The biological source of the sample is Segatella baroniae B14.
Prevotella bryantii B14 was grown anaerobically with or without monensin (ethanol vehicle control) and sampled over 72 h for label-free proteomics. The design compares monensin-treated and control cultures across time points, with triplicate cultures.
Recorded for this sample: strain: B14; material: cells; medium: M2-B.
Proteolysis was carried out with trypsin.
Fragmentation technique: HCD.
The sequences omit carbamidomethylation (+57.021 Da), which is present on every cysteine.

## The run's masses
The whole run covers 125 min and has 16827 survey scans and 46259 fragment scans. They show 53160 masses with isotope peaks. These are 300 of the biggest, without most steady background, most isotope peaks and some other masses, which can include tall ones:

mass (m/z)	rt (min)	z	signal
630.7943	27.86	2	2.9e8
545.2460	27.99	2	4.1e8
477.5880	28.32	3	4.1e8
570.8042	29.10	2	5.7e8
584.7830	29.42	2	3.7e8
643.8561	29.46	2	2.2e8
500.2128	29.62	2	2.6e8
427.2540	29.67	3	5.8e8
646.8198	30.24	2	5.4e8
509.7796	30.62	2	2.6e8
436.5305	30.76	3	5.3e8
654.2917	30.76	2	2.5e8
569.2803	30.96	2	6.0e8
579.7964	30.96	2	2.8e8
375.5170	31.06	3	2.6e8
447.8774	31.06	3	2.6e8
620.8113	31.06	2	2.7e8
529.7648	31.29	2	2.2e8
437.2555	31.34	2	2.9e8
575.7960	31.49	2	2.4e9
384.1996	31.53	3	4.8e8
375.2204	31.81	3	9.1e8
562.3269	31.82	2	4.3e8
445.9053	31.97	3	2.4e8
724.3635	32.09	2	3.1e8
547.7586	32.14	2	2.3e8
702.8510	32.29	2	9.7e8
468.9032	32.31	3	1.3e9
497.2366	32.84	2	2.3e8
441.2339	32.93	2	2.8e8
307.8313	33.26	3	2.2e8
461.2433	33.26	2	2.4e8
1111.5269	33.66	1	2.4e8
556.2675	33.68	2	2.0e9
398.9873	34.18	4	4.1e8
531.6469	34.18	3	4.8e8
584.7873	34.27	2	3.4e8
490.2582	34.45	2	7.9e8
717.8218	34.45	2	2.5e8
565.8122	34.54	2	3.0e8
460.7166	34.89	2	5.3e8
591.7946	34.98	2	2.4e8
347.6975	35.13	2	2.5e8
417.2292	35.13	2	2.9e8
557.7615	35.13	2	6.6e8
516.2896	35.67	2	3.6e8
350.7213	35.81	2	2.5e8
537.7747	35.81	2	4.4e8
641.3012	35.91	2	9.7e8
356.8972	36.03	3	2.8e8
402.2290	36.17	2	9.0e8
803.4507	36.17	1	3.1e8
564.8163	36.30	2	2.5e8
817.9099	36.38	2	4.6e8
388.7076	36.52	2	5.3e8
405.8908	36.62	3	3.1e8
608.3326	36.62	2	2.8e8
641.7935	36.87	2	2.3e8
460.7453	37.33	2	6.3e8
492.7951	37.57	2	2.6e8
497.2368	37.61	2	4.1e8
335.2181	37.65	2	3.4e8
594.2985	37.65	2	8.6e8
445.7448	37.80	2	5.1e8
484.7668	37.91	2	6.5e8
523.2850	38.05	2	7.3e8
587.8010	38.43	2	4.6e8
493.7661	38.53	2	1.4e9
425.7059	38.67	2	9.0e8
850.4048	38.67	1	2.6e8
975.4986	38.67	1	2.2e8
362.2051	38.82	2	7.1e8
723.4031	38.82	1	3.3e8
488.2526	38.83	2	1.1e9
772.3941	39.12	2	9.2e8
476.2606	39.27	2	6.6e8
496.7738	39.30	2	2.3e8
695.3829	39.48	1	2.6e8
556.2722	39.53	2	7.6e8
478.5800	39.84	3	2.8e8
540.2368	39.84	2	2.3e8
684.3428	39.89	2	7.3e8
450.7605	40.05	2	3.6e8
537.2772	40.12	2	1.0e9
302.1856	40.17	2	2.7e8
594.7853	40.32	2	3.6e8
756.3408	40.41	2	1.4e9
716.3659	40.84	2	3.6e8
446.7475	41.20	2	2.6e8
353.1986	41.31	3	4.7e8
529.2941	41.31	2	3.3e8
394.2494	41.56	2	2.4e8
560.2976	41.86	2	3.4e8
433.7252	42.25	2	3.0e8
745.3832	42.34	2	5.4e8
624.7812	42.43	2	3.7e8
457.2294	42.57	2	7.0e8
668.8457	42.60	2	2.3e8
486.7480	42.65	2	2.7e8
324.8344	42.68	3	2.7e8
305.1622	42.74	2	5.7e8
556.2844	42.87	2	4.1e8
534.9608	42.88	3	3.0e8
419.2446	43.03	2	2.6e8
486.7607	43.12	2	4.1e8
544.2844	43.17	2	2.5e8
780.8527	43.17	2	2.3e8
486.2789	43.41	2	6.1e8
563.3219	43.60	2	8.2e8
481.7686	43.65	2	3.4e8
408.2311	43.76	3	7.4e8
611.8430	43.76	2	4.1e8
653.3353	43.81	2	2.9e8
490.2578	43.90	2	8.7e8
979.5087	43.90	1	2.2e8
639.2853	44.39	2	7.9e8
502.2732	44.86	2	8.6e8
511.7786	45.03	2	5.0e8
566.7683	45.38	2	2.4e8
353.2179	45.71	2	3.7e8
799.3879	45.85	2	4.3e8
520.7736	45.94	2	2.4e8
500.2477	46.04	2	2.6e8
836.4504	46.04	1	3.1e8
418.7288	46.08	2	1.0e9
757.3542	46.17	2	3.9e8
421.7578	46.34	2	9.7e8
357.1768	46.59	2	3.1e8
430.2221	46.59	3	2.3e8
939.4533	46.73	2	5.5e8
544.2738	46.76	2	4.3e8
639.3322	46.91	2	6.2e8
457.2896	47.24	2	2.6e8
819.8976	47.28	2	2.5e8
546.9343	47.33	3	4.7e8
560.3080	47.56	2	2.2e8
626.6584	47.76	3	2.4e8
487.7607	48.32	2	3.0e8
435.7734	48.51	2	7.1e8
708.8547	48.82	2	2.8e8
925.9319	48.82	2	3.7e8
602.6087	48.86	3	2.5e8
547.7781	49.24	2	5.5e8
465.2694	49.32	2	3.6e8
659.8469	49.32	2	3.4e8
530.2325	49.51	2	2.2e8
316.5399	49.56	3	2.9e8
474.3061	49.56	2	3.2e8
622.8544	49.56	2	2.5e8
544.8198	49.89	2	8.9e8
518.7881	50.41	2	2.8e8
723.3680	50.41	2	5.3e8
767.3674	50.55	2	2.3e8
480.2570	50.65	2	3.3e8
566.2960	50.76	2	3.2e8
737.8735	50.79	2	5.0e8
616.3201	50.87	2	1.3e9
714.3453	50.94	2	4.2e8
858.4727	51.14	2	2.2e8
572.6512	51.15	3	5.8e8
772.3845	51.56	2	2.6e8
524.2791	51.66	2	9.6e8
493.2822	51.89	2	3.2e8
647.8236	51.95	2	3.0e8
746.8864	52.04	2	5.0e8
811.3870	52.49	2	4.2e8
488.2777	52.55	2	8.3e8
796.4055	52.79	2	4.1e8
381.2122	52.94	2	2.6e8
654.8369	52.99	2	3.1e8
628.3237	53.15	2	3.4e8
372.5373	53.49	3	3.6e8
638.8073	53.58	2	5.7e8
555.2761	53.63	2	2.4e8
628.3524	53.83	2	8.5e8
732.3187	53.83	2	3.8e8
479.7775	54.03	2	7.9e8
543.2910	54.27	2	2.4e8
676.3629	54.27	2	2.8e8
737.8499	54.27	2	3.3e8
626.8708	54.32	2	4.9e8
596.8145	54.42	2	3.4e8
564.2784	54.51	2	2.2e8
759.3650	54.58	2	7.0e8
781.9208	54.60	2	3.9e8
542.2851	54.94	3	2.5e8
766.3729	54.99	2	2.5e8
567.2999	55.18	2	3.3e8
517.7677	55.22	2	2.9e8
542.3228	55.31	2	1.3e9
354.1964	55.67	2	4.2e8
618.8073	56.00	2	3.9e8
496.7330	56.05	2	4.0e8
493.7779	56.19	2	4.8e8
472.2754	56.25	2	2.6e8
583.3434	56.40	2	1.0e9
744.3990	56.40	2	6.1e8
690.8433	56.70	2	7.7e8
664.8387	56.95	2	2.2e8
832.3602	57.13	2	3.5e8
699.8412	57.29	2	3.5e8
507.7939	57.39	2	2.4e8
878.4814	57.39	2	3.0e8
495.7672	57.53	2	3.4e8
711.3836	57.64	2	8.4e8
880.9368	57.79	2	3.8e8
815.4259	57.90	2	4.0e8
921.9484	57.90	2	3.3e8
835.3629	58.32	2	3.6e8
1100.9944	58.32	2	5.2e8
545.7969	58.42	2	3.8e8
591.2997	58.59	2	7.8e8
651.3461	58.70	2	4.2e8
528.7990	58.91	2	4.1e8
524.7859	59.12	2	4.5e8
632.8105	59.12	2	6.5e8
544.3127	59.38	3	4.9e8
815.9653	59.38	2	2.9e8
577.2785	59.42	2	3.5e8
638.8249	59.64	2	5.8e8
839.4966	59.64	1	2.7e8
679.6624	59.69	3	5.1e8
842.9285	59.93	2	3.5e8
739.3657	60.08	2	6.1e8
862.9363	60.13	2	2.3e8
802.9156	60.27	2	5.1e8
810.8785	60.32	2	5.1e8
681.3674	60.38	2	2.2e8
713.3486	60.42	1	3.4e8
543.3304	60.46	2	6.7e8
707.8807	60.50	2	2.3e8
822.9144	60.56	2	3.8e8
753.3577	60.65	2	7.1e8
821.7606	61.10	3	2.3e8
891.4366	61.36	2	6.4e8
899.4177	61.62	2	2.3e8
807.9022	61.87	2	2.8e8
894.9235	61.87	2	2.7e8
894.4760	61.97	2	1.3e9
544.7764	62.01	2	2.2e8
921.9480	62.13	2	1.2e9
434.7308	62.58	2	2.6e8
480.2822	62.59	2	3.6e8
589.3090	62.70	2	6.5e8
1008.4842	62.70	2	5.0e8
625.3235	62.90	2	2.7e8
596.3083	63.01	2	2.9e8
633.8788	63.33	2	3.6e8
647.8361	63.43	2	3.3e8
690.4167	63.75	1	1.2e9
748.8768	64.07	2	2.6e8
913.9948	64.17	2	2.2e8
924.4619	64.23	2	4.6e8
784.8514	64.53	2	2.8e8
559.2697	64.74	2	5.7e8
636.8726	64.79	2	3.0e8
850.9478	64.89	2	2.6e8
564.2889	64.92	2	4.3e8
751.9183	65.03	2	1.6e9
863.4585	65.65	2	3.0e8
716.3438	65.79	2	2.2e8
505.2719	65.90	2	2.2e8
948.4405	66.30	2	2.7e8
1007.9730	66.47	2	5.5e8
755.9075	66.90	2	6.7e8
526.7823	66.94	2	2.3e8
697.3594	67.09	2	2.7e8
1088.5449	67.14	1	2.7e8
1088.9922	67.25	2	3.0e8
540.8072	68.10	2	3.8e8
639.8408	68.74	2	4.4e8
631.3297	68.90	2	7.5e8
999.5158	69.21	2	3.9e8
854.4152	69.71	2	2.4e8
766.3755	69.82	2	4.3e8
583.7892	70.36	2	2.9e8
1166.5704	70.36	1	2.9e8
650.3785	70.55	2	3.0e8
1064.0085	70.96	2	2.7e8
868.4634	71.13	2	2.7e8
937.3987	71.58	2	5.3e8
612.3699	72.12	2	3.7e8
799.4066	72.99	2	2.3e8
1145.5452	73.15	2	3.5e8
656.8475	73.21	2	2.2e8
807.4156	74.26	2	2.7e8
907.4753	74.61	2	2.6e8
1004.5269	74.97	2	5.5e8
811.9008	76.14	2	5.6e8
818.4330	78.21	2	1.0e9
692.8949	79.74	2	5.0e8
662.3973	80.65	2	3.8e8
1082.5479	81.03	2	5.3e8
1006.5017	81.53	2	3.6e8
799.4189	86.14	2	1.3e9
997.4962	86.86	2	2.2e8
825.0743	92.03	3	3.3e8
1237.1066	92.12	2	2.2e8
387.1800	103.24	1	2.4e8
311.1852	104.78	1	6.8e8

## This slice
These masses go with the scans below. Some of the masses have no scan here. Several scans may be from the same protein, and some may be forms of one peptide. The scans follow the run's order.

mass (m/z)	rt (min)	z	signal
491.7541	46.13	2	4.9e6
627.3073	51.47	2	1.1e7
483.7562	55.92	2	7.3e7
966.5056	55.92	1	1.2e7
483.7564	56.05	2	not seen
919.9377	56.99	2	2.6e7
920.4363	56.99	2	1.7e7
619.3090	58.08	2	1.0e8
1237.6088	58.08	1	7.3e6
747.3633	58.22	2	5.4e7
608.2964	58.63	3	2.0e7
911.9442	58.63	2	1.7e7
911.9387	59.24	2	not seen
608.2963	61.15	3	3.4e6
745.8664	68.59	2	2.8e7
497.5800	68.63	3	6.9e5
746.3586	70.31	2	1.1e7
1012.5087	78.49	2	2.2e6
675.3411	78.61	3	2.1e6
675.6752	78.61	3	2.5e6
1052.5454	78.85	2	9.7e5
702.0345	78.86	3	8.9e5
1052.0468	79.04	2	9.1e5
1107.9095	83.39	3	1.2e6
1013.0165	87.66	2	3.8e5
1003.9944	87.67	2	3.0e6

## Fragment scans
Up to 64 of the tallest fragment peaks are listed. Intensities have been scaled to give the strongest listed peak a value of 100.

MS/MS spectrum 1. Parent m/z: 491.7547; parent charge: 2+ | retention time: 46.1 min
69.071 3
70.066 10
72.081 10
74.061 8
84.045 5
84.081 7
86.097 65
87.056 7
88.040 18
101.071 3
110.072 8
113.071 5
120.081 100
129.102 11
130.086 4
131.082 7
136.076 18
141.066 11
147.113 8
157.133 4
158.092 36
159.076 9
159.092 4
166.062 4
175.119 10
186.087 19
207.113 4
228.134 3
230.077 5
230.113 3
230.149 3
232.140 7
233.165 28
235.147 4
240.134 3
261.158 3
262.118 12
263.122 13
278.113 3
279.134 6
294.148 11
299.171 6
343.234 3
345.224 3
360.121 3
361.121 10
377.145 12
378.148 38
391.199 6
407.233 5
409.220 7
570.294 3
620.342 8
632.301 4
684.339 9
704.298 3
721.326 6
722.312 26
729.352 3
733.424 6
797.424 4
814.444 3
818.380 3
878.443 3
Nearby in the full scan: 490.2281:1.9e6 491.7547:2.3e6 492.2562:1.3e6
Candidate peptides:
1) NAINYLM(ox)K 0.99
Fragment matches: 84.081: imm. K-NH3, 86.097: imm. L/I, 87.056: a1, 129.102: y1-H2O, 130.086: y1-NH3, 136.076: imm. Y, 147.113: y1, 158.092: a2, 186.087: b2, 230.149: y2-CH4SO, 294.148: y2, 299.171: b3, 343.234: y3-CH4SO, 391.199: internal INY, 407.233: y3, 570.294: y4, 620.342: y5-CH4SO, 684.339: y5, 733.424: y6-CH4SO, 797.424: y6, 818.380: b7-H2O

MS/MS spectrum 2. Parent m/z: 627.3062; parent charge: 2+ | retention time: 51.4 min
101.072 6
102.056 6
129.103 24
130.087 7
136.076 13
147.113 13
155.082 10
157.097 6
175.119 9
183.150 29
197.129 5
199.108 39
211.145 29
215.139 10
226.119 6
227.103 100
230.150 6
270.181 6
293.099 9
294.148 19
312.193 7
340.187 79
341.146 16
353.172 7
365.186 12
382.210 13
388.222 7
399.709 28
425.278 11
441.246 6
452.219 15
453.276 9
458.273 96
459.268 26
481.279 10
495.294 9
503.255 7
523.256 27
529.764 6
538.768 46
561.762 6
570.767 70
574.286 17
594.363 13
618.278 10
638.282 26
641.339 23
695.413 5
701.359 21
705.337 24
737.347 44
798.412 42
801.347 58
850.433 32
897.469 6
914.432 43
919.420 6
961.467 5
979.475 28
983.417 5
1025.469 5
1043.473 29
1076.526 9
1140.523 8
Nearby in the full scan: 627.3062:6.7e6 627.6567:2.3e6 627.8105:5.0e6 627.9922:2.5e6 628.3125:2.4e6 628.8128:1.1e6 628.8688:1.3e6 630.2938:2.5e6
Candidate peptides:
1) LPEIYDASAM(ox)K 0.99
Fragment matches: 102.056: imm. E, 129.103: y1-H2O, 130.087: y1-NH3, 136.076: imm. Y, 147.113: y1, 183.150: a2, 211.145: b2, 230.150: y2-CH4SO, 294.148: y2, 312.193: a3, 340.187: b3, 365.186: y3, 388.222: y4-CH4SO, 425.278: a4, 452.219: y4, 453.276: b4, 503.255: internal PEIY, 523.256: y5, 538.768: y10-CH4SO 2+, 561.762: y10-H2O 2+, 570.767: y10 2+, 574.286: y6-CH4SO, 618.278: internal PEIYD, 638.282: y6, 737.347: y7-CH4SO, 801.347: y7, 850.433: y8-CH4SO, 914.432: y8, 979.475: y9-CH4SO, 1025.469: y9-H2O, 1043.473: y9, 1076.526: y10-CH4SO, 1140.523: y10
Looks chimeric with: VPGVQITSDGQPGADPSVR [z=3] - 175.119: y1, 197.129: b2, 458.273: y4, 481.279: b5, 594.363: b6, 695.413: b7, 701.359: y7, 798.412: y8, 897.469: b9

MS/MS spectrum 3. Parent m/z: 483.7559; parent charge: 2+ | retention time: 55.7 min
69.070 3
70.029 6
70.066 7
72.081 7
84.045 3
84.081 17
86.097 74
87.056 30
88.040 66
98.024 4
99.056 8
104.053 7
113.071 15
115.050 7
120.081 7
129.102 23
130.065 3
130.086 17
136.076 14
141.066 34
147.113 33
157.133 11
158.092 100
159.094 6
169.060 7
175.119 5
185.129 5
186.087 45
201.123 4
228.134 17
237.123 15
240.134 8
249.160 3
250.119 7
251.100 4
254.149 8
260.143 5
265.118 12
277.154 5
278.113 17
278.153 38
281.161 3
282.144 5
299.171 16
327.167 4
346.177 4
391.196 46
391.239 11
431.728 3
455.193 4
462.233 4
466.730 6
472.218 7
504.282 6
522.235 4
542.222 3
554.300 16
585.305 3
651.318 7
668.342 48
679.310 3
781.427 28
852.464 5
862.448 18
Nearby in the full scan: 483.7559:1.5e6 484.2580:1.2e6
Against scan 1, the neutral mass is about 16.00 Da lighter. Recurring here: that scan's b2, b3 and y1. Moved by the same mass: that scan's y2 to 278.153, y3 to 391.239, y4 to 554.300, y5 to 668.342, y6 to 781.427.
Candidate peptides:
1) NAINYLMK 0.99
Fragment matches: 84.081: imm. K-NH3, 86.097: imm. L/I, 87.056: a1, 104.053: imm. M, 129.102: y1-H2O, 130.086: y1-NH3, 136.076: imm. Y, 147.113: y1, 157.133: internal AI-CO, 158.092: a2, 159.094: a2 isotope, 169.060: b2-NH3, 185.129: internal AI, 186.087: b2, 228.134: internal IN, 249.160: internal YL-CO, 250.119: internal NY-CO, 260.143: y2-H2O, 277.154: internal YL, 278.113: internal NY, 278.153: y2, 281.161: b3-H2O, 282.144: b3-NH3, 299.171: b3, 391.196: internal INY, 391.239: y3, 462.233: internal AINY, 504.282: internal INYL, 522.235: internal NYLM, 554.300: y4, 651.318: y5-NH3, 668.342: y5, 781.427: y6, 852.464: y7

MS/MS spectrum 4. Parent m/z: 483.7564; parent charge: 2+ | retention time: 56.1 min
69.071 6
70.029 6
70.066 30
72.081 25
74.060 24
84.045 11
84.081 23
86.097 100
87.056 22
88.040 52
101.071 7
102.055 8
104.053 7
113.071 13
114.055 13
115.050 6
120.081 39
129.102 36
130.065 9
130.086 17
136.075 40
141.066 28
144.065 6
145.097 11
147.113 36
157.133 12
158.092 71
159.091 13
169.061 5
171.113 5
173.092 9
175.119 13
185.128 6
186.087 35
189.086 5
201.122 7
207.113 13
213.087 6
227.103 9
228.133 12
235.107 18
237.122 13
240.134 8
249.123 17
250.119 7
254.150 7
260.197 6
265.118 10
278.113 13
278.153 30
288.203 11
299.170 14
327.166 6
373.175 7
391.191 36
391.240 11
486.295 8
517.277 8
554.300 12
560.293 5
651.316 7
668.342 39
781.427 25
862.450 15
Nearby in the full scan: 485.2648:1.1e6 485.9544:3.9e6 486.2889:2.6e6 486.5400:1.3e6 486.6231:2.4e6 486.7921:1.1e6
The same precursor as scan 3 and at about the same time. Recurring here: scan 3's b2, b3, y1, y2, y3, y4, y5 and y6.
Candidate peptides:
1) NAINYLMK 0.99
Fragment matches: 84.081: imm. K-NH3, 86.097: imm. L/I, 87.056: a1, 104.053: imm. M, 129.102: y1-H2O, 130.086: y1-NH3, 136.075: imm. Y, 147.113: y1, 157.133: internal AI-CO, 158.092: a2, 169.061: b2-NH3, 185.128: internal AI, 186.087: b2, 228.133: internal IN, 250.119: internal NY-CO, 278.113: internal NY, 278.153: y2, 299.170: b3, 391.240: y3, 554.300: y4, 651.316: y5-NH3, 668.342: y5, 781.427: y6

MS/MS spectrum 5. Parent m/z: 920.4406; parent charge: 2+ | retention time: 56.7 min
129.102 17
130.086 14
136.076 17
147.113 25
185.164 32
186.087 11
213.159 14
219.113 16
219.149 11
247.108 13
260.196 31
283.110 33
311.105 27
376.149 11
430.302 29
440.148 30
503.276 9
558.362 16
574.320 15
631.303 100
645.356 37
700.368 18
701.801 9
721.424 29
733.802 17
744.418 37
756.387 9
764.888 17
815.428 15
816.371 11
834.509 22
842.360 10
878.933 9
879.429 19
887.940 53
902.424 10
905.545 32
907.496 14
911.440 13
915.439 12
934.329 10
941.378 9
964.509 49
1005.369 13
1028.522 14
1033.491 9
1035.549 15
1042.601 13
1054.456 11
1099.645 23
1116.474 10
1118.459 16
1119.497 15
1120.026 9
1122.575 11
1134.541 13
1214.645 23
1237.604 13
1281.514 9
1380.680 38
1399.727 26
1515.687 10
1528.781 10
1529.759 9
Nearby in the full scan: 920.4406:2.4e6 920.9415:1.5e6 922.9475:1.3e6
Candidate peptides:
1) M(ox)YEGQDGHALYQGLIK via the M+1 peak 0.99
Fragment matches: 129.102: y1-H2O, 130.086: y1-NH3, 136.076: imm. Y, 147.113: y1, 186.087: internal GQ, 247.108: b2-CH4SO, 260.196: y2, 283.110: a2, 311.105: b2, 376.149: b3-CH4SO, 430.302: y4, 440.148: b3, 558.362: y5, 700.368: y13 2+, 721.424: y6, 733.802: b13 2+, 756.387: y14-NH3 2+, 764.888: y14 2+, 834.509: y7, 887.940: precursor-CH4SO 2+, 905.545: y8, 934.329: b8, 941.378: b9-CH4SO, 1005.369: b9, 1042.601: y9, 1054.456: b10-CH4SO, 1118.459: b10, 1214.645: y11, 1281.514: b11, 1399.727: y13, 1515.687: b14-CH4SO, 1528.781: y14

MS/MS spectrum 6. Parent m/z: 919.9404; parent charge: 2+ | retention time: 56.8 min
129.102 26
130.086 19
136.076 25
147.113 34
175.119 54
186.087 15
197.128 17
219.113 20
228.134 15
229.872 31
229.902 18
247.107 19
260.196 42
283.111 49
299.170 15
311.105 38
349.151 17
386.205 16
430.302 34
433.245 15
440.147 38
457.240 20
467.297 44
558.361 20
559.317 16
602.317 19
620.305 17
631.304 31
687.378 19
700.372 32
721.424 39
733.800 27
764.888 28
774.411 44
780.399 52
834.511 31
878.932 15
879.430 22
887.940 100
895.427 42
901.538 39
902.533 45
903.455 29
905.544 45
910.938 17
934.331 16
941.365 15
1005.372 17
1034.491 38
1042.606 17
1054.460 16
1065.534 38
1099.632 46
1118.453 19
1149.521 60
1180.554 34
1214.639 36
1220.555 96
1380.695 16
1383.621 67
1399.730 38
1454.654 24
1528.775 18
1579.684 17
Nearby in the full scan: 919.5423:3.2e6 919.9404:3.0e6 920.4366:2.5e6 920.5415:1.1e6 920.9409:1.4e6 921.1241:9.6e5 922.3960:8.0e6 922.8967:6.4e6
Candidate peptides:
1) M(ox)YEGQDGHALYQGLIK 0.99
Fragment matches: 129.102: y1-H2O, 130.086: y1-NH3, 136.076: imm. Y, 147.113: y1, 247.107: b2-CH4SO, 260.196: y2, 283.111: a2, 299.170: internal QGL, 311.105: b2, 349.151: internal YQG, 430.302: y4, 440.147: b3, 558.361: y5, 700.372: y13 2+, 721.424: y6, 733.800: b13 2+, 764.888: y14 2+, 834.511: y7, 887.940: precursor-CH4SO 2+, 905.544: y8, 910.938: precursor-H2O 2+, 934.331: b8, 1005.372: b9, 1042.606: y9, 1054.460: b10-CH4SO, 1099.632: y10, 1118.453: b10, 1214.639: y11, 1399.730: y13, 1528.775: y14, 1579.684: b14

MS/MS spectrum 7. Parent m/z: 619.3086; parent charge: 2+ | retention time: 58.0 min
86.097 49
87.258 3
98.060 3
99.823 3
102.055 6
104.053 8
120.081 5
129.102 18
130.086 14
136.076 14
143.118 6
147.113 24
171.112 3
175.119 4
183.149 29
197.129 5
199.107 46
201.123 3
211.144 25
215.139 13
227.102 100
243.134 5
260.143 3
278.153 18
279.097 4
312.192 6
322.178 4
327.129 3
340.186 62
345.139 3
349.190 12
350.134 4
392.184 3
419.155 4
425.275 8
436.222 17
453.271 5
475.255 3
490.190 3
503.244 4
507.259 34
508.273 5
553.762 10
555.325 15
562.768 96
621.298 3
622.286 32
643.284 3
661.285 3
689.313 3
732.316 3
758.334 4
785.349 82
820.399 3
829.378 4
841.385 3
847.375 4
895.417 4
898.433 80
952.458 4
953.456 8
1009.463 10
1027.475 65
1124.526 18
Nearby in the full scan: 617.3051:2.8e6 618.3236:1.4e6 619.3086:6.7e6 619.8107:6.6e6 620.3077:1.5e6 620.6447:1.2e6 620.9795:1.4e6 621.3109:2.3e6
Against scan 2, this peptide measures about 16.00 Da lighter. The peaks in common include that scan's b2, b3, b4 and y1. Moved by the same mass: scan 2's y2 to 278.153, y3 to 349.190, y4 to 436.222, y5 to 507.259, y6 to 622.286.
Candidate peptides:
1) LPEIYDASAMK 0.99
Fragment matches: 86.097: imm. L/I, 102.055: imm. E, 104.053: imm. M, 129.102: y1-H2O, 130.086: y1-NH3, 136.076: imm. Y, 147.113: y1, 183.149: a2, 199.107: internal PE-CO, 211.144: b2, 215.139: internal EI-CO, 227.102: internal PE, 243.134: internal EI, 260.143: y2-H2O, 278.153: y2, 279.097: internal YD, 312.192: a3, 322.178: b3-H2O, 340.186: b3, 345.139: internal DASA, 349.190: y3, 350.134: internal YDA, 392.184: internal IYD, 425.275: a4, 436.222: y4, 453.271: b4, 507.259: y5, 553.762: y10-H2O 2+, 562.768: y10 2+, 622.286: y6, 689.313: internal PEIYDA, 785.349: y7, 898.433: y8, 1009.463: y9-H2O, 1027.475: y9, 1124.526: y10

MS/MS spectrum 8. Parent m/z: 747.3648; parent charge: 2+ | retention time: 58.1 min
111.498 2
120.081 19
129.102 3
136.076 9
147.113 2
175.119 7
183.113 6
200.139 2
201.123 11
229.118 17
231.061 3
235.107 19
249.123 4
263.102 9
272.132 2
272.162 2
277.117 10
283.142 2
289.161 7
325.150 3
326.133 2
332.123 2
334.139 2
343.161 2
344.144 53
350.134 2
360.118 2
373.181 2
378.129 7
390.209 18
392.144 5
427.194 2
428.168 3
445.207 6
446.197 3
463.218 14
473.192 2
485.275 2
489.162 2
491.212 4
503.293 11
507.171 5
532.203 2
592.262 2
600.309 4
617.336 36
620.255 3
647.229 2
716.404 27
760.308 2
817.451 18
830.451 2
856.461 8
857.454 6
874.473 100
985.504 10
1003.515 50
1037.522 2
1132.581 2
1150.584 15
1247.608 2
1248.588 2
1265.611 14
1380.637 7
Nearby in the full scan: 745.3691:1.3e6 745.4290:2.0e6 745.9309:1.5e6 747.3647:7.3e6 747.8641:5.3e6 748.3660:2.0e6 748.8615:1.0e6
Candidate peptides:
1) LDDFEGTVNLTNR 0.99
Fragment matches: 120.081: imm. F, 175.119: y1, 201.123: a2, 229.118: b2, 231.061: internal DD, 235.107: internal DF-CO, 249.123: internal FE-CO, 263.102: internal DF, 272.132: y2-NH3, 277.117: internal FE, 289.161: y2, 326.133: b3-H2O, 334.139: internal FEG, 344.144: b3, 373.181: y3-NH3, 378.129: internal DDF, 390.209: y3, 392.144: internal DFE, 463.218: a4, 491.212: b4, 503.293: y4, 507.171: internal DDFE, 592.262: a5, 600.309: y5-NH3, 617.336: y5, 620.255: b5, 716.404: y6, 760.308: b7-H2O, 817.451: y7, 856.461: y8-H2O, 857.454: y8-NH3, 874.473: y8, 985.504: y9-H2O, 1003.515: y9, 1132.581: y10-H2O, 1150.584: y10, 1247.608: y11-H2O, 1248.588: y11-NH3, 1265.611: y11, 1380.637: y12

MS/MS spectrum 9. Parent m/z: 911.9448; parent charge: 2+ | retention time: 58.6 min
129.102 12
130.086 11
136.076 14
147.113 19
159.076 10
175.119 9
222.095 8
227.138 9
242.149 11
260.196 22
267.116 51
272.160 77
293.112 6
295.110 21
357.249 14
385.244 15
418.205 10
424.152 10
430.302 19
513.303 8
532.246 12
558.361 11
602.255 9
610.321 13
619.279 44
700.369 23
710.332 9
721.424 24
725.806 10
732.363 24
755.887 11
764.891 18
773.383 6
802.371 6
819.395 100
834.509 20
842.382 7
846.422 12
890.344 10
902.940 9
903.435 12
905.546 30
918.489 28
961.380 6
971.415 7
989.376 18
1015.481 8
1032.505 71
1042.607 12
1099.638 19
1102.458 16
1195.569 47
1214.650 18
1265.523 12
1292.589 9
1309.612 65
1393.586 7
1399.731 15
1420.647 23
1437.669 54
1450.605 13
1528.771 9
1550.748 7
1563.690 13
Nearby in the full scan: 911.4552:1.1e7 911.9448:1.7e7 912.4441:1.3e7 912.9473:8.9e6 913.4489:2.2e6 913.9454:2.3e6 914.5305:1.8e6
Relative to scan 6, the neutral mass is about 15.99 Da lighter. Shared peaks include scan 6's y7, y8, y9, y11, y13, y13 2+, y14 and y14 2+. Moved by the same mass, divided by the ion's charge: scan 6's b2 to 295.110, b3 to 424.152, b9 to 989.376, b10 to 1102.458, b13 2+ to 725.806.
Candidate peptides:
1) MYEGQDGHALYQGLIK 0.99
Fragment matches: 129.102: y1-H2O, 130.086: y1-NH3, 136.076: imm. Y, 147.113: y1, 260.196: y2, 267.116: a2, 295.110: b2, 424.152: b3, 430.302: y4, 558.361: y5, 700.369: y13 2+, 721.424: y6, 725.806: b13 2+, 755.887: y14-H2O 2+, 764.891: y14 2+, 834.509: y7, 846.422: y15 2+, 902.940: precursor-H2O 2+, 903.435: precursor-NH3 2+, 905.546: y8, 961.380: a9, 989.376: b9, 1042.607: y9, 1102.458: b10, 1214.650: y11, 1265.523: b11, 1393.586: b12, 1399.731: y13, 1450.605: b13, 1528.771: y14, 1563.690: b14
Looks chimeric with: TGLIQNYNVSLSNGGER [z=2] - 159.076: b2, 175.119: y1, 272.160: b3, 385.244: b4, 418.205: y4, 513.303: b5, 532.246: y5, 619.279: y6, 732.363: y7, 819.395: y8, 1032.505: y10, 1195.569: y11, 1309.612: y12, 1437.669: y13, 1550.748: y14

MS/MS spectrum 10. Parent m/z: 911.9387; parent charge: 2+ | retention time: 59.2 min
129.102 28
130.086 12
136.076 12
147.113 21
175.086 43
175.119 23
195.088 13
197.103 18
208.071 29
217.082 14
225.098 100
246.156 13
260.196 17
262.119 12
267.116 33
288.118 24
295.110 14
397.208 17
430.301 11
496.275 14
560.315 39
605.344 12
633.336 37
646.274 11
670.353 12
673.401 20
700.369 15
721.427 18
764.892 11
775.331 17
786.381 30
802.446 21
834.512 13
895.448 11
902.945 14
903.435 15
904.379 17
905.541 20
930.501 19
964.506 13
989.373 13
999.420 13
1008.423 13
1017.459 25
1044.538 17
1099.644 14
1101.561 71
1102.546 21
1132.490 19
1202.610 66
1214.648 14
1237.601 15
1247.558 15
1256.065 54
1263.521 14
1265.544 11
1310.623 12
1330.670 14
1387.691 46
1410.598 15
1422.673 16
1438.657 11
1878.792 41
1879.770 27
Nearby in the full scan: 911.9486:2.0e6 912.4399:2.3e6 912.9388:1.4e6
The same precursor as scan 9. Recurring here: scan 9's y2, y4, y6, y7, y8, y11, y13 2+ and y14 2+.
Candidate peptides:
1) MYEGQDGHALYQGLIK 0.99
Fragment matches: 129.102: y1-H2O, 130.086: y1-NH3, 136.076: imm. Y, 147.113: y1, 260.196: y2, 267.116: a2, 295.110: b2, 430.301: y4, 700.369: y13 2+, 721.427: y6, 764.892: y14 2+, 834.512: y7, 902.945: precursor-H2O 2+, 903.435: precursor-NH3 2+, 905.541: y8, 989.373: b9, 1214.648: y11

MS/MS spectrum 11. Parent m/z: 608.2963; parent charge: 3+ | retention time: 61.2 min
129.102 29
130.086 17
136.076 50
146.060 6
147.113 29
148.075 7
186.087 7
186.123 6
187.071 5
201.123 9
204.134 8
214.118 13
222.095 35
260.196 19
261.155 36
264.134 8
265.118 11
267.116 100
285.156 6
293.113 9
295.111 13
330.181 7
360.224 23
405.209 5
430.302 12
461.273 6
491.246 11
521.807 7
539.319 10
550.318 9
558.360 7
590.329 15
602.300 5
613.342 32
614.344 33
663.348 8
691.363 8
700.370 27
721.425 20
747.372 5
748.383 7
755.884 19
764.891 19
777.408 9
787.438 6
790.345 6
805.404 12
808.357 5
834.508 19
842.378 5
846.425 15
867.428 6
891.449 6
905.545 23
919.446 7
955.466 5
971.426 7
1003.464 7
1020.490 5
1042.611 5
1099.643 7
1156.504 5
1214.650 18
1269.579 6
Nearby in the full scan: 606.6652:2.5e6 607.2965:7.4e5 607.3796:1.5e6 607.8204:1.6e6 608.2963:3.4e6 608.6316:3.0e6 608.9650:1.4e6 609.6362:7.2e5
The same neutral mass as scan 10, at another charge, but 2 min later. Recurring here: that scan's y2, y4, y6, y7, y8, y11, y13 2+ and y14 2+.
Candidate peptides:
1) MYEGQDGHALYQGLIK 0.99
Fragment matches: 129.102: y1-H2O, 130.086: y1-NH3, 136.076: imm. Y, 147.113: y1, 186.087: internal GQ, 187.071: internal EG, 260.196: y2, 265.118: internal YE-CO, 267.116: a2, 293.113: internal YE, 295.111: b2, 430.302: y4, 521.807: y9 2+, 550.318: y10 2+, 558.360: y5, 602.300: precursor-H2O 3+, 663.348: y12-NH3 2+, 691.363: y13-H2O 2+, 700.370: y13 2+, 721.425: y6, 755.884: y14-H2O 2+, 764.891: y14 2+, 834.508: y7, 846.425: y15 2+, 905.545: y8, 1042.611: y9, 1214.650: y11

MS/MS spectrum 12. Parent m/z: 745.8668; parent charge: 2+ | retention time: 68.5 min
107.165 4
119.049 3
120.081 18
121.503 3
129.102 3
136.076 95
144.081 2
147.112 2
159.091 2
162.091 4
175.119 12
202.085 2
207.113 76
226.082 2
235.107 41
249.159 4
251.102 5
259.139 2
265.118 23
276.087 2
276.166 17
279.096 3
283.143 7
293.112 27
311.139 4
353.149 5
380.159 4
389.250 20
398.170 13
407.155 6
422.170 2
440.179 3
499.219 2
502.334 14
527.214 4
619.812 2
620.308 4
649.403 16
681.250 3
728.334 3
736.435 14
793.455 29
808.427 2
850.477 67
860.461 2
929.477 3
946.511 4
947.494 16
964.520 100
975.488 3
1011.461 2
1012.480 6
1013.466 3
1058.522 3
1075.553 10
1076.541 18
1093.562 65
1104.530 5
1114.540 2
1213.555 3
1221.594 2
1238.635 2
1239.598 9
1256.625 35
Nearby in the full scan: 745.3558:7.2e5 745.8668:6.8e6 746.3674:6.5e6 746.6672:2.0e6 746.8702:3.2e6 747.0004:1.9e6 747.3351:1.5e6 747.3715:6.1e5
Candidate peptides:
1) SFYENGGSFLLTR 0.99
Fragment matches: 120.081: imm. F, 136.076: imm. Y, 175.119: y1, 207.113: a2, 235.107: b2, 259.139: y2-NH3, 265.118: internal YE-CO, 276.166: y2, 283.143: internal FY-CO, 293.112: internal YE, 311.139: internal FY, 380.159: b3-H2O, 389.250: y3, 398.170: b3, 407.155: internal YEN, 422.170: internal FYE-H2O, 440.179: internal FYE, 499.219: a4, 502.334: y4, 527.214: b4, 619.812: y11-H2O 2+, 620.308: y11-NH3 2+, 649.403: y5, 681.250: b6-NH3, 736.435: y6, 793.455: y7, 850.477: y8, 946.511: y9-H2O, 947.494: y9-NH3, 964.520: y9, 1075.553: y10-H2O, 1076.541: y10-NH3, 1093.562: y10, 1239.598: y11-NH3, 1256.625: y11

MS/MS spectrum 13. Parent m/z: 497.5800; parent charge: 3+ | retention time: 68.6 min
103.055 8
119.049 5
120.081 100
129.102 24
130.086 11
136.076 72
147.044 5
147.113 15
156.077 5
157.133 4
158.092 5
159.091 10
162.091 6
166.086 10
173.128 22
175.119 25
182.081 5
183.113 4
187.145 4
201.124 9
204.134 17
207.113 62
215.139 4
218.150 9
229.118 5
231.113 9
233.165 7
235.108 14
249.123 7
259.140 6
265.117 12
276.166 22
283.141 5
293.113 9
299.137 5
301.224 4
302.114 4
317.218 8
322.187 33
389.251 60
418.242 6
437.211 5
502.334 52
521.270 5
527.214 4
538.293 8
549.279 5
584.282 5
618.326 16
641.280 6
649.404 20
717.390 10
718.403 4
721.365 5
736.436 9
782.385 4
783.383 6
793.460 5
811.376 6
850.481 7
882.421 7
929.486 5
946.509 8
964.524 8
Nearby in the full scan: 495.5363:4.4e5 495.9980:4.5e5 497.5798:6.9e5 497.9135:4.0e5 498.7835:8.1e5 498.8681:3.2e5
Same neutral mass as scan 12, in a different charge state and at about the same time. The peaks in common include scan 12's y2, y3, y4, y5, y6, y7, y8 and y9.
Candidate peptides:
1) SFYENGGSFLLTR 0.99
Fragment matches: 120.081: imm. F, 136.076: imm. Y, 158.092: y1-NH3, 175.119: y1, 187.145: internal LT-CO, 207.113: a2, 215.139: internal LT, 235.108: b2, 259.140: y2-NH3, 265.117: internal YE-CO, 276.166: y2, 293.113: internal YE, 389.251: y3, 502.334: y4, 527.214: b4, 649.404: y5, 736.436: y6, 793.460: y7, 850.481: y8, 946.509: y9-H2O, 964.524: y9

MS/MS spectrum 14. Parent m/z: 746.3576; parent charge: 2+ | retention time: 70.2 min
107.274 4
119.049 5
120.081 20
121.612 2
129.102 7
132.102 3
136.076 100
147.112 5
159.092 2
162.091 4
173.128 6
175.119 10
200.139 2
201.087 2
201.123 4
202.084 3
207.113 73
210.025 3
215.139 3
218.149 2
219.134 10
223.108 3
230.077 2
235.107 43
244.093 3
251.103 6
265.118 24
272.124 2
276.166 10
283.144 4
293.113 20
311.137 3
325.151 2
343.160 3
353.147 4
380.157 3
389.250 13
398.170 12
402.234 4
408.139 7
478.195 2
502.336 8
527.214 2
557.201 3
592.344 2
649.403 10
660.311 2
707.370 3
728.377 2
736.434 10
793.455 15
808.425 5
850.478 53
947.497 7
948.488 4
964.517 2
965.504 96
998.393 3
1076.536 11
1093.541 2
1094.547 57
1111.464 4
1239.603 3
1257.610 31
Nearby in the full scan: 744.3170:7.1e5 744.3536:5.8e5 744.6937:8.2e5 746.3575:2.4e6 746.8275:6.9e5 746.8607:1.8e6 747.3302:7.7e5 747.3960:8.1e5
Relative to scan 12, the neutral mass is about 0.98 Da heavier. Recurring here: that scan's y1, y2, y3, y4, y5, y6, y7 and y8. Moved by the same mass: that scan's y9 to 965.504, y10 to 1094.547, y11 to 1257.610.
Candidate peptides:
1) SFYEN(deam)GGSFLLTR 0.99
Fragment matches: 120.081: imm. F, 136.076: imm. Y, 175.119: y1, 202.084: internal GGS, 207.113: a2, 215.139: internal LT, 230.077: internal N(deam)GG, 235.107: b2, 265.118: internal YE-CO, 276.166: y2, 283.144: internal FY-CO, 293.113: internal YE, 311.137: internal FY, 380.157: b3-H2O, 389.250: y3, 398.170: b3, 408.139: internal YEN(deam), 502.336: y4, 527.214: b4, 649.403: y5, 736.434: y6, 793.455: y7, 850.478: y8, 947.497: y9-H2O, 965.504: y9, 1076.536: y10-H2O, 1094.547: y10, 1239.603: y11-H2O, 1257.610: y11

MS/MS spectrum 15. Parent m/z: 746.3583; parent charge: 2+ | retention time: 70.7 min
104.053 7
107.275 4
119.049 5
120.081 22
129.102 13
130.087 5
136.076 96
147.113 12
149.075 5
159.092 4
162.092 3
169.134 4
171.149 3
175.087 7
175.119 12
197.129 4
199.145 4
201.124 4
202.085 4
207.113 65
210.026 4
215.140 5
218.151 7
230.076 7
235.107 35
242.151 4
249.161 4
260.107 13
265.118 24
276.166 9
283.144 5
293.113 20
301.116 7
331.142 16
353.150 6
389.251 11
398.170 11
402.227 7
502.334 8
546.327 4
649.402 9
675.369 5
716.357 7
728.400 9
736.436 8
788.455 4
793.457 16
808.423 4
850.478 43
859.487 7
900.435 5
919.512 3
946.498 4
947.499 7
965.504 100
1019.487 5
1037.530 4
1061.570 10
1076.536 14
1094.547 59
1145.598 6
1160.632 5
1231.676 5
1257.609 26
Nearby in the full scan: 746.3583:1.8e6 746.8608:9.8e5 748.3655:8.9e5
Same precursor as scan 14. Shared peaks include that scan's y4, y5, y6, y7, y8, y9, y10 and y11.
Candidate peptides:
1) SFYEN(deam)GGSFLLTR 0.99
Fragment matches: 120.081: imm. F, 136.076: imm. Y, 175.119: y1, 197.129: internal LT-H2O, 207.113: a2, 215.140: internal LT, 230.076: internal N(deam)GG, 235.107: b2, 265.118: internal YE-CO, 276.166: y2, 293.113: internal YE, 389.251: y3, 398.170: b3, 502.334: y4, 649.402: y5, 736.436: y6, 793.457: y7, 850.478: y8, 947.499: y9-H2O, 965.504: y9, 1076.536: y10-H2O, 1094.547: y10, 1257.609: y11

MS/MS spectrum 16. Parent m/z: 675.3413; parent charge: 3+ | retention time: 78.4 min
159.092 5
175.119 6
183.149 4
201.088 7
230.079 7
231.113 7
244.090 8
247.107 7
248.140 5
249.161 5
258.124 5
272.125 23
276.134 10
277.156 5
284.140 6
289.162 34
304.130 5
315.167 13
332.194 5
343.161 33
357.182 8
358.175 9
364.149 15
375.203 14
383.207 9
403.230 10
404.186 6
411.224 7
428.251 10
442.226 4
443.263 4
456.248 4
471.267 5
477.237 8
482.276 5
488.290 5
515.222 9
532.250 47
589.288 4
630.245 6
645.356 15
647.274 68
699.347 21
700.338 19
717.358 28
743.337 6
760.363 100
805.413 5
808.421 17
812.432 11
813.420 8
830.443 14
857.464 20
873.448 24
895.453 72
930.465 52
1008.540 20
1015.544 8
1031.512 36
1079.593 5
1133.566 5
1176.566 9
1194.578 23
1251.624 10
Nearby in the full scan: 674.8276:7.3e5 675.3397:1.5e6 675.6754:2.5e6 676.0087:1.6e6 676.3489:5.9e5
Candidate peptides:
1) QFVINDIYTGIIDQDNR 0.99
Fragment matches: 175.119: y1, 230.079: internal ND, 248.140: a2, 249.161: internal IY-CO, 258.124: b2-H2O, 276.134: b2, 277.156: internal IY, 289.162: y2, 343.161: internal IND, 358.175: b3-NH3, 375.203: b3, 404.186: y3, 456.248: internal INDI, 488.290: b4, 515.222: y4-NH3, 532.250: y4, 630.245: y5-NH3, 647.274: y5, 699.347: b6-H2O, 700.338: b6-NH3, 717.358: b6, 743.337: y6-NH3, 760.363: y6, 812.432: b7-H2O, 813.420: b7-NH3, 830.443: b7, 873.448: y7, 930.465: y8, 1031.512: y9, 1133.566: b10-H2O, 1176.566: y10-H2O, 1194.578: y10

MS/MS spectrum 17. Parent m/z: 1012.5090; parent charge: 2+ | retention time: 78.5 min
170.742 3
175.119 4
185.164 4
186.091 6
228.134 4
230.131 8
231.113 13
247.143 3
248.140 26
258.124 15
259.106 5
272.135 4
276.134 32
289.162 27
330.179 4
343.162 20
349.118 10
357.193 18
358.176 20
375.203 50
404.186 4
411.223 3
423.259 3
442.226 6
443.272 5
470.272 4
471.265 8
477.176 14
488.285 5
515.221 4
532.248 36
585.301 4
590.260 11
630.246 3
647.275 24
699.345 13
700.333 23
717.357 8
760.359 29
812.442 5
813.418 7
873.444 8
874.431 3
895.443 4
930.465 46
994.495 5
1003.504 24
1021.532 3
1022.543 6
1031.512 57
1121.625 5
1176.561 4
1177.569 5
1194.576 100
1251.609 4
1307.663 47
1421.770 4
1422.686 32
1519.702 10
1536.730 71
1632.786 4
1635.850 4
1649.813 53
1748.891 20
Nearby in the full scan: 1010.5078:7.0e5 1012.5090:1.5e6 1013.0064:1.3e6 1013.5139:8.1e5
The same neutral mass as scan 16, in a different charge state and at about the same time. Recurring here: that scan's y3, y4, y5, y6, y7, y8, y9 and y10.
Candidate peptides:
1) QFVINDIYTGIIDQDNR 0.99
Fragment matches: 175.119: y1, 228.134: internal IN, 247.143: internal FV, 248.140: a2, 258.124: b2-H2O, 259.106: b2-NH3, 272.135: y2-NH3, 276.134: b2, 289.162: y2, 343.162: internal IND, 357.193: b3-H2O, 358.176: b3-NH3, 375.203: b3, 404.186: y3, 442.226: internal VIND, 470.272: b4-H2O, 471.265: b4-NH3, 488.285: b4, 515.221: y4-NH3, 532.248: y4, 585.301: b5-NH3, 630.246: y5-NH3, 647.275: y5, 699.345: b6-H2O, 700.333: b6-NH3, 717.357: b6, 760.359: y6, 813.418: b7-NH3, 873.444: y7, 930.465: y8, 1003.504: precursor-H2O 2+, 1031.512: y9, 1176.561: y10-H2O, 1177.569: y10-H2O isotope, 1194.576: y10, 1307.663: y11, 1422.686: y12, 1519.702: y13-NH3, 1536.730: y13, 1632.786: y14-NH3, 1649.813: y14, 1748.891: y15

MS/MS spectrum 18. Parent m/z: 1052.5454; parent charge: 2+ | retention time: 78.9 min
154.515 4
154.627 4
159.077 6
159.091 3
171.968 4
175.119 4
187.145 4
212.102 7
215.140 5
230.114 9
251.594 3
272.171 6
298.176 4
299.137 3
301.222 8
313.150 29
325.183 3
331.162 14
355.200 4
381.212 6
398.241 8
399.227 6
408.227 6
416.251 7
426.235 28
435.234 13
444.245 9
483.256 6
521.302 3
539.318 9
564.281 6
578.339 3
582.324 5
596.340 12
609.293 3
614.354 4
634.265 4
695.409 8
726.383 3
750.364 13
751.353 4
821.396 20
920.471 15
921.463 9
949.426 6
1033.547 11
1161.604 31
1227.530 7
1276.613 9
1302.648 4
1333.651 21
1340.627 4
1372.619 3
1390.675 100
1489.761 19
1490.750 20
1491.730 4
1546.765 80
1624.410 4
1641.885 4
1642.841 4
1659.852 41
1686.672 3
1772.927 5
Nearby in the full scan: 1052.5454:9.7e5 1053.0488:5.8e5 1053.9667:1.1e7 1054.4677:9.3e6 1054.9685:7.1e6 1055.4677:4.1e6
Candidate peptides:
1) TGATILGVGGDGAIVAWEYPR via the M+1 peak 0.99
Fragment matches: 159.077: b2, 159.091: imm. W, 175.119: y1, 187.145: internal TI-CO, 212.102: b3-H2O, 215.140: internal TI, 230.114: b3, 272.171: y2, 313.150: b4-H2O, 331.162: b4, 416.251: a5, 426.235: b5-H2O, 435.234: y3, 444.245: b5, 539.318: b6-H2O, 564.281: y4, 596.340: b7-H2O, 614.354: b7, 695.409: b8-H2O, 750.364: y5, 821.396: y6, 920.471: y7, 1033.547: y8, 1161.604: y10, 1276.613: y11, 1333.651: y12, 1390.675: y13, 1489.761: y14, 1546.765: y15, 1642.841: y16-NH3, 1659.852: y16, 1772.927: y17

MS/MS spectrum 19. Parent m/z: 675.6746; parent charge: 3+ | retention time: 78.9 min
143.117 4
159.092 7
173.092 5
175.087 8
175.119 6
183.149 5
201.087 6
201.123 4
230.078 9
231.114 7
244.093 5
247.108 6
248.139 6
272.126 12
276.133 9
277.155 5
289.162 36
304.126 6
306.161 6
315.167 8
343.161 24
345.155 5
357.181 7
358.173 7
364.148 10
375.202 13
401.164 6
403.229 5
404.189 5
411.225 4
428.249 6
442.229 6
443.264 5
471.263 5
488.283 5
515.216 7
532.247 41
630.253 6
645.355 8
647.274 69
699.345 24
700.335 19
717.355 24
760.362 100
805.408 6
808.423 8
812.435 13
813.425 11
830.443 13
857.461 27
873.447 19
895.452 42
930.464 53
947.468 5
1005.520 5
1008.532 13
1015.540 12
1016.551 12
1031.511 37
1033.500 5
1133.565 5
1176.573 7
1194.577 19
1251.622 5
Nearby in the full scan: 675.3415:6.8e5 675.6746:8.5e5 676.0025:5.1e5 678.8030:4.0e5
Candidate peptides:
1) QFVINDIYTGIIDQDNR via the M+1 peak 0.99
Fragment matches: 175.119: y1, 230.078: internal ND, 244.093: internal DQ, 248.139: a2, 276.133: b2, 277.155: internal IY, 289.162: y2, 343.161: internal IND, 358.173: b3-NH3, 375.202: b3, 404.189: y3, 442.229: internal VIND, 471.263: b4-NH3, 488.283: b4, 515.216: y4-NH3, 532.247: y4, 630.253: y5-NH3, 647.274: y5, 699.345: b6-H2O, 700.335: b6-NH3, 717.355: b6, 760.362: y6, 812.435: b7-H2O, 830.443: b7, 873.447: y7, 930.464: y8, 1031.511: y9, 1133.565: b10-H2O, 1176.573: y10-H2O, 1194.577: y10

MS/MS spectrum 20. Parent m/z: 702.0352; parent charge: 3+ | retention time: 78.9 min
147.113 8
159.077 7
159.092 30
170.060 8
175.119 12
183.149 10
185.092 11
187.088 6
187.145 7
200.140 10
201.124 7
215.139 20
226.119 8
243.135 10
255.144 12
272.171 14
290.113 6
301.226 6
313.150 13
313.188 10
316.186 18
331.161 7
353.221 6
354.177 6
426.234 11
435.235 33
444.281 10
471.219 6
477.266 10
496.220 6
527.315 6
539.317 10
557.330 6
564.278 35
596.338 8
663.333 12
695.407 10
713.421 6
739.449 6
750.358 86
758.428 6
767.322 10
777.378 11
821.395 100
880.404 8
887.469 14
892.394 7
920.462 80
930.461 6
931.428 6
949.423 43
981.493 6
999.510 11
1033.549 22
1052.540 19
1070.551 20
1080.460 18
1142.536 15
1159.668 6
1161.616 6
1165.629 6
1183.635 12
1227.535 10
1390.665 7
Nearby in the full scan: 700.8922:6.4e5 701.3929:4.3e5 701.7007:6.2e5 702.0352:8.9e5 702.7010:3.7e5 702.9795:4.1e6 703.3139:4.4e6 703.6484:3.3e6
Candidate peptides:
1) TGATILGVGGDGAIVAWEYPR via the M+1 peak 0.99
Fragment matches: 159.077: b2, 159.092: imm. W, 175.119: y1, 187.145: internal TI-CO, 215.139: internal TI, 255.144: y2-NH3, 272.171: y2, 313.150: b4-H2O, 331.161: b4, 426.234: b5-H2O, 435.235: y3, 539.317: b6-H2O, 557.330: b6, 564.278: y4, 596.338: b7-H2O, 695.407: b8-H2O, 713.421: b8, 750.358: y5, 821.395: y6, 920.462: y7, 981.493: b12-H2O, 999.510: b12, 1033.549: y8, 1052.540: b13-H2O, 1070.551: b13, 1161.616: y10, 1165.629: b14-H2O, 1183.635: b14, 1390.665: y13

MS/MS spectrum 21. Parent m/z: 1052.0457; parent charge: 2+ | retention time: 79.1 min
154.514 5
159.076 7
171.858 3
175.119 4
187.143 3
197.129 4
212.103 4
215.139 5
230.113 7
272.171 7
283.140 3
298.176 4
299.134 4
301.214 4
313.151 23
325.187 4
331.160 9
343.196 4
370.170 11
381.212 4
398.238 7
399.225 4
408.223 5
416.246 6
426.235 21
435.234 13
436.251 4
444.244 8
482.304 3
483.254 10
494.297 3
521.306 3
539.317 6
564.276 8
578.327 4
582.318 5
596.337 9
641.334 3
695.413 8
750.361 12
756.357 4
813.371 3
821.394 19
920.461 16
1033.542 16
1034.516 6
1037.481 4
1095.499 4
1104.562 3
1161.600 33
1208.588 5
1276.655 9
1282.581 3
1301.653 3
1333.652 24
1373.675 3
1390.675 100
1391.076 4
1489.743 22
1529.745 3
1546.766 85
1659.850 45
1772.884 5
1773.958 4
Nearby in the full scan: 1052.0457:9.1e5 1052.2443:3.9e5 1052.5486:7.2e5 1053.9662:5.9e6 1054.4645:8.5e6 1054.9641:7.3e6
Candidate peptides:
1) TGATILGVGGDGAIVAWEYPR 0.99
Fragment matches: 159.076: b2, 175.119: y1, 187.143: internal TI-CO, 197.129: internal TI-H2O, 212.103: b3-H2O, 215.139: internal TI, 230.113: b3, 272.171: y2, 313.151: b4-H2O, 331.160: b4, 343.196: internal GATI, 416.246: a5, 426.235: b5-H2O, 435.234: y3, 444.244: b5, 539.317: b6-H2O, 564.276: y4, 596.337: b7-H2O, 695.413: b8-H2O, 750.361: y5, 821.394: y6, 920.461: y7, 1033.542: y8, 1161.600: y10, 1333.652: y12, 1390.675: y13, 1489.743: y14, 1529.745: y15-NH3, 1546.766: y15, 1659.850: y16

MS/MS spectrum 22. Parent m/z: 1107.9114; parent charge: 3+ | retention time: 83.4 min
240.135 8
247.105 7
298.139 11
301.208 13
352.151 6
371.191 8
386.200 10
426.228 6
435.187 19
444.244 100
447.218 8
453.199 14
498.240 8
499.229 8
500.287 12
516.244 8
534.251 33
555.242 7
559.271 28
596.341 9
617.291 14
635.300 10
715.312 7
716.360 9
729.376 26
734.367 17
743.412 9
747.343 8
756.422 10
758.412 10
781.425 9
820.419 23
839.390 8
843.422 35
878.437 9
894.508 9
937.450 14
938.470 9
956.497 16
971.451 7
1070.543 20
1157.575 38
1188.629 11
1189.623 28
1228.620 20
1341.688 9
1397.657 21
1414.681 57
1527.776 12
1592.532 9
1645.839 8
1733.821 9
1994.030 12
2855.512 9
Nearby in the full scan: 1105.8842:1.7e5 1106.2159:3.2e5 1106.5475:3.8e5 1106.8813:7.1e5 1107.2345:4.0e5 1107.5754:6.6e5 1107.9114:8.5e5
Candidate peptides:
1) STYTVTVNAIDKPAALFIGEASNLNGLDPEAK via the M+2 peak 0.90
Fragment matches: 240.135: internal PAA, 298.139: internal PEA, 352.151: b3, 371.191: internal IGEA, 386.200: internal TVNA, 426.228: y4-H2O, 435.187: b4-H2O, 444.244: y4, 453.199: b4, 500.287: internal PAALF, 534.251: b5-H2O, 559.271: y5, 635.300: b6-H2O, 729.376: y7, 734.367: b7-H2O, 843.422: y8, 937.450: b9, 956.497: y9, 1070.543: y10, 1157.575: y11, 1228.620: y12, 1397.657: y14-NH3, 1414.681: y14, 1527.776: y15

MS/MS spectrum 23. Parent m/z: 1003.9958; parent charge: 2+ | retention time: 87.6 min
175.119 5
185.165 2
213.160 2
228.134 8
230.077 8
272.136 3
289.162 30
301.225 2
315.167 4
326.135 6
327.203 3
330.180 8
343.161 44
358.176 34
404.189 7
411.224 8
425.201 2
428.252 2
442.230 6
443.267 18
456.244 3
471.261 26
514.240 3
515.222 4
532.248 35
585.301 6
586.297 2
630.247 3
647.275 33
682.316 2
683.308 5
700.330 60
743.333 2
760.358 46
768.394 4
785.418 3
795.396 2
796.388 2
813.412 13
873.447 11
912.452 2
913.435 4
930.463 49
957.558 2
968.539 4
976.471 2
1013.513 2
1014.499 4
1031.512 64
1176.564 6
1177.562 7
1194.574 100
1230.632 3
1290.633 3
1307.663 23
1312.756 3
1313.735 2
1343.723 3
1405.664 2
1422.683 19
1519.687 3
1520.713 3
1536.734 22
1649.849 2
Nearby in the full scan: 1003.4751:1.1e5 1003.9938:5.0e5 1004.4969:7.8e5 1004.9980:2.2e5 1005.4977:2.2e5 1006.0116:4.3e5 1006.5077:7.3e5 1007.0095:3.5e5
Relative to scan 16, this peptide measures about 17.03 Da lighter. Shared peaks include that scan's y3, y4, y5, y6, y7, y8, y9 and y10. Shifted by that mass: scan 16's b3 to 358.176, b4 to 471.261, b6 to 700.330, b7 to 813.412.
Candidate peptides:
1) (pyro)-QFVINDIYTGIIDQDNR 0.99
Fragment matches: 175.119: y1, 185.165: internal VI-CO, 213.160: internal VI, 228.134: internal IN, 230.077: internal ND, 272.136: y2-NH3, 289.162: y2, 327.203: internal VIN, 330.180: a3, 343.161: internal IND, 358.176: b3, 404.189: y3, 442.230: internal VIND, 443.267: a4, 456.244: internal INDI, 471.261: b4, 514.240: y4-H2O, 515.222: y4-NH3, 532.248: y4, 585.301: b5, 630.247: y5-NH3, 647.275: y5, 682.316: b6-H2O, 683.308: b6-NH3, 700.330: b6, 743.333: y6-NH3, 760.358: y6, 785.418: a7, 795.396: b7-H2O, 796.388: b7-NH3, 813.412: b7, 873.447: y7, 912.452: y8-H2O, 913.435: y8-NH3, 930.463: y8, 976.471: b8, 1031.512: y9, 1176.564: y10-H2O, 1177.562: y10-H2O isotope, 1194.574: y10, 1290.633: y11-NH3, 1307.663: y11, 1405.664: y12-NH3, 1422.683: y12, 1536.734: y13

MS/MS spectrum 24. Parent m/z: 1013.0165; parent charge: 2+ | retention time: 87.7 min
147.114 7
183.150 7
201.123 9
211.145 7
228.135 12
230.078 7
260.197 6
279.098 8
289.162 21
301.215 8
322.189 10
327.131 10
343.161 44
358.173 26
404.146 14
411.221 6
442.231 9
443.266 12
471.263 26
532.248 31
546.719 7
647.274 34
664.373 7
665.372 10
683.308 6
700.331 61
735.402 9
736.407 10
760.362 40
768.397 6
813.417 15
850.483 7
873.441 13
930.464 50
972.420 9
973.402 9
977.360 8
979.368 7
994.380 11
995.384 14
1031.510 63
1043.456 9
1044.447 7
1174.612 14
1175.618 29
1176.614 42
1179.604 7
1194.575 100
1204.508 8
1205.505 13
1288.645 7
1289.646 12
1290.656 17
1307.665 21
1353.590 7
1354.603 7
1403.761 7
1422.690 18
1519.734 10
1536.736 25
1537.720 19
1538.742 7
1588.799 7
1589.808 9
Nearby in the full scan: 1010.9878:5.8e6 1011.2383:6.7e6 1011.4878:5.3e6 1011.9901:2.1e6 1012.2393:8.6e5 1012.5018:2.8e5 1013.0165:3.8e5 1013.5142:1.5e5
Candidate peptides:
1) QFVINDIYTGIIDQDNR via the M+1 peak 0.70
2) Q(deam)FVINDIYTGIIDQDNR 0.15
Fragment matches for the leading candidate: 228.135: internal IN, 230.078: internal ND, 289.162: y2, 343.161: internal IND, 358.173: b3-NH3, 442.231: internal VIND, 471.263: b4-NH3, 532.248: y4, 647.274: y5, 700.331: b6-NH3, 760.362: y6, 813.417: b7-NH3, 873.441: y7, 930.464: y8, 1031.510: y9, 1194.575: y10, 1289.646: y11-H2O, 1290.656: y11-H2O isotope, 1307.665: y11, 1422.690: y12, 1536.736: y13

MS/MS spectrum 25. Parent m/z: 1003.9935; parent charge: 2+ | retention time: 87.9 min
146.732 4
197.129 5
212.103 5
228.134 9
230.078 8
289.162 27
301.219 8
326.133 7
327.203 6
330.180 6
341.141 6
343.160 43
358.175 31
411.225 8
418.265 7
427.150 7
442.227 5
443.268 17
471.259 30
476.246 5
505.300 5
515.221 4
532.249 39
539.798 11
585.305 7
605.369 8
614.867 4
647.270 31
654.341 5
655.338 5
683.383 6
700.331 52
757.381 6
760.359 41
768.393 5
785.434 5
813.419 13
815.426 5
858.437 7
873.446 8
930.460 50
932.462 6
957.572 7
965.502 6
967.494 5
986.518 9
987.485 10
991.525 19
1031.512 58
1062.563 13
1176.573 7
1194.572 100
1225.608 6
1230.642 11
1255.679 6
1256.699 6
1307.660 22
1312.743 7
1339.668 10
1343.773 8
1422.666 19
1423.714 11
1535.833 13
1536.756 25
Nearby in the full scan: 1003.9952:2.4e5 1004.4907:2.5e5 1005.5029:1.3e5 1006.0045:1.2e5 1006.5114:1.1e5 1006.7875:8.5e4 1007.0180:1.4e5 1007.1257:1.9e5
The same precursor as scan 23 and at about the same time. The peaks in common include that scan's y6, y7, y8, y9, y10, y11, y12 and y13.
Candidate peptides:
1) (pyro)-QFVINDIYTGIIDQDNR 0.99
Fragment matches: 228.134: internal IN, 230.078: internal ND, 289.162: y2, 327.203: internal VIN, 330.180: a3, 343.160: internal IND, 358.175: b3, 442.227: internal VIND, 443.268: a4, 471.259: b4, 515.221: y4-NH3, 532.249: y4, 585.305: b5, 647.270: y5, 654.341: y11 2+, 700.331: b6, 760.359: y6, 813.419: b7, 873.446: y7, 930.460: y8, 1031.512: y9, 1176.573: y10-H2O, 1194.572: y10, 1307.660: y11, 1422.666: y12, 1536.756: y13

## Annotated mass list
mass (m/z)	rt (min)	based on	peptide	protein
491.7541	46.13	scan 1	NAINYLM(ox)K	DUF4960 domain-containing protein (D8DUK9)
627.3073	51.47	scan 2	LPEIYDASAM(ox)K	DUF4960 domain-containing protein (D8DUK9)
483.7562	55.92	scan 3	NAINYLMK	DUF4960 domain-containing protein (D8DUK9)
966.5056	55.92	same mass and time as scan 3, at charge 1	NAINYLMK	DUF4960 domain-containing protein (D8DUK9)
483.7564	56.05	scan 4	NAINYLMK	DUF4960 domain-containing protein (D8DUK9)
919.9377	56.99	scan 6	M(ox)YEGQDGHALYQGLIK	DUF4960 domain-containing protein (D8DUK9)
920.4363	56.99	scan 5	M(ox)YEGQDGHALYQGLIK via the M+1 peak	DUF4960 domain-containing protein (D8DUK9)
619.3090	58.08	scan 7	LPEIYDASAMK	DUF4960 domain-containing protein (D8DUK9)
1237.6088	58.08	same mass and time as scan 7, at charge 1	LPEIYDASAMK	DUF4960 domain-containing protein (D8DUK9)
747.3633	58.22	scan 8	LDDFEGTVNLTNR	DUF4960 domain-containing protein (D8DUK9)
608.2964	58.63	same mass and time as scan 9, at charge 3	MYEGQDGHALYQGLIK	DUF4960 domain-containing protein (D8DUK9)
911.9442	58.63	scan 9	MYEGQDGHALYQGLIK	DUF4960 domain-containing protein (D8DUK9)
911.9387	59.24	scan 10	MYEGQDGHALYQGLIK	DUF4960 domain-containing protein (D8DUK9)
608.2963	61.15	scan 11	MYEGQDGHALYQGLIK	DUF4960 domain-containing protein (D8DUK9)
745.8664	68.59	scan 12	SFYENGGSFLLTR	DUF4960 domain-containing protein (D8DUK9)
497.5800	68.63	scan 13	SFYENGGSFLLTR	DUF4960 domain-containing protein (D8DUK9)
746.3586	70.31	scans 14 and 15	SFYEN(deam)GGSFLLTR	DUF4960 domain-containing protein (D8DUK9)
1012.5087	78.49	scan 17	QFVINDIYTGIIDQDNR	DUF4960 domain-containing protein (D8DUK9)
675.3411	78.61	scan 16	QFVINDIYTGIIDQDNR	DUF4960 domain-containing protein (D8DUK9)
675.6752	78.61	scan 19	QFVINDIYTGIIDQDNR via the M+1 peak	DUF4960 domain-containing protein (D8DUK9)
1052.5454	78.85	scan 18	TGATILGVGGDGAIVAWEYPR via the M+1 peak	DUF4960 domain-containing protein (D8DUK9)
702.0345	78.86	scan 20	TGATILGVGGDGAIVAWEYPR via the M+1 peak	DUF4960 domain-containing protein (D8DUK9)
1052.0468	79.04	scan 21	TGATILGVGGDGAIVAWEYPR	DUF4960 domain-containing protein (D8DUK9)
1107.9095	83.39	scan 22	STYTVTVNAIDKPAALFIGEASNLNGLDPEAK via the M+2 peak	DUF4960 domain-containing protein (D8DUK9)
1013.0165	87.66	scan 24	QFVINDIYTGIIDQDNR via the M+1 peak (uncertain)	DUF4960 domain-containing protein (D8DUK9)
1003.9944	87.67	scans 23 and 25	(pyro)-QFVINDIYTGIIDQDNR	DUF4960 domain-containing protein (D8DUK9)

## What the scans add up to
- Scans 1, 2, 3, 4, 5, 6, 7, 8, 9, 10, 11, 12, 13, 14, 15, 16, 17, 18, 19, 20, 21, 22, 23, 24 and 25: 8 peptides of DUF4960 domain-containing protein (PBR_2402, D8DUK9, Segatella baroniae). These scans cover residues 7-19, 25-35, 87-103, 155-186, 252-264, 306-321, 363-383 and 423-430 of its 430 residues.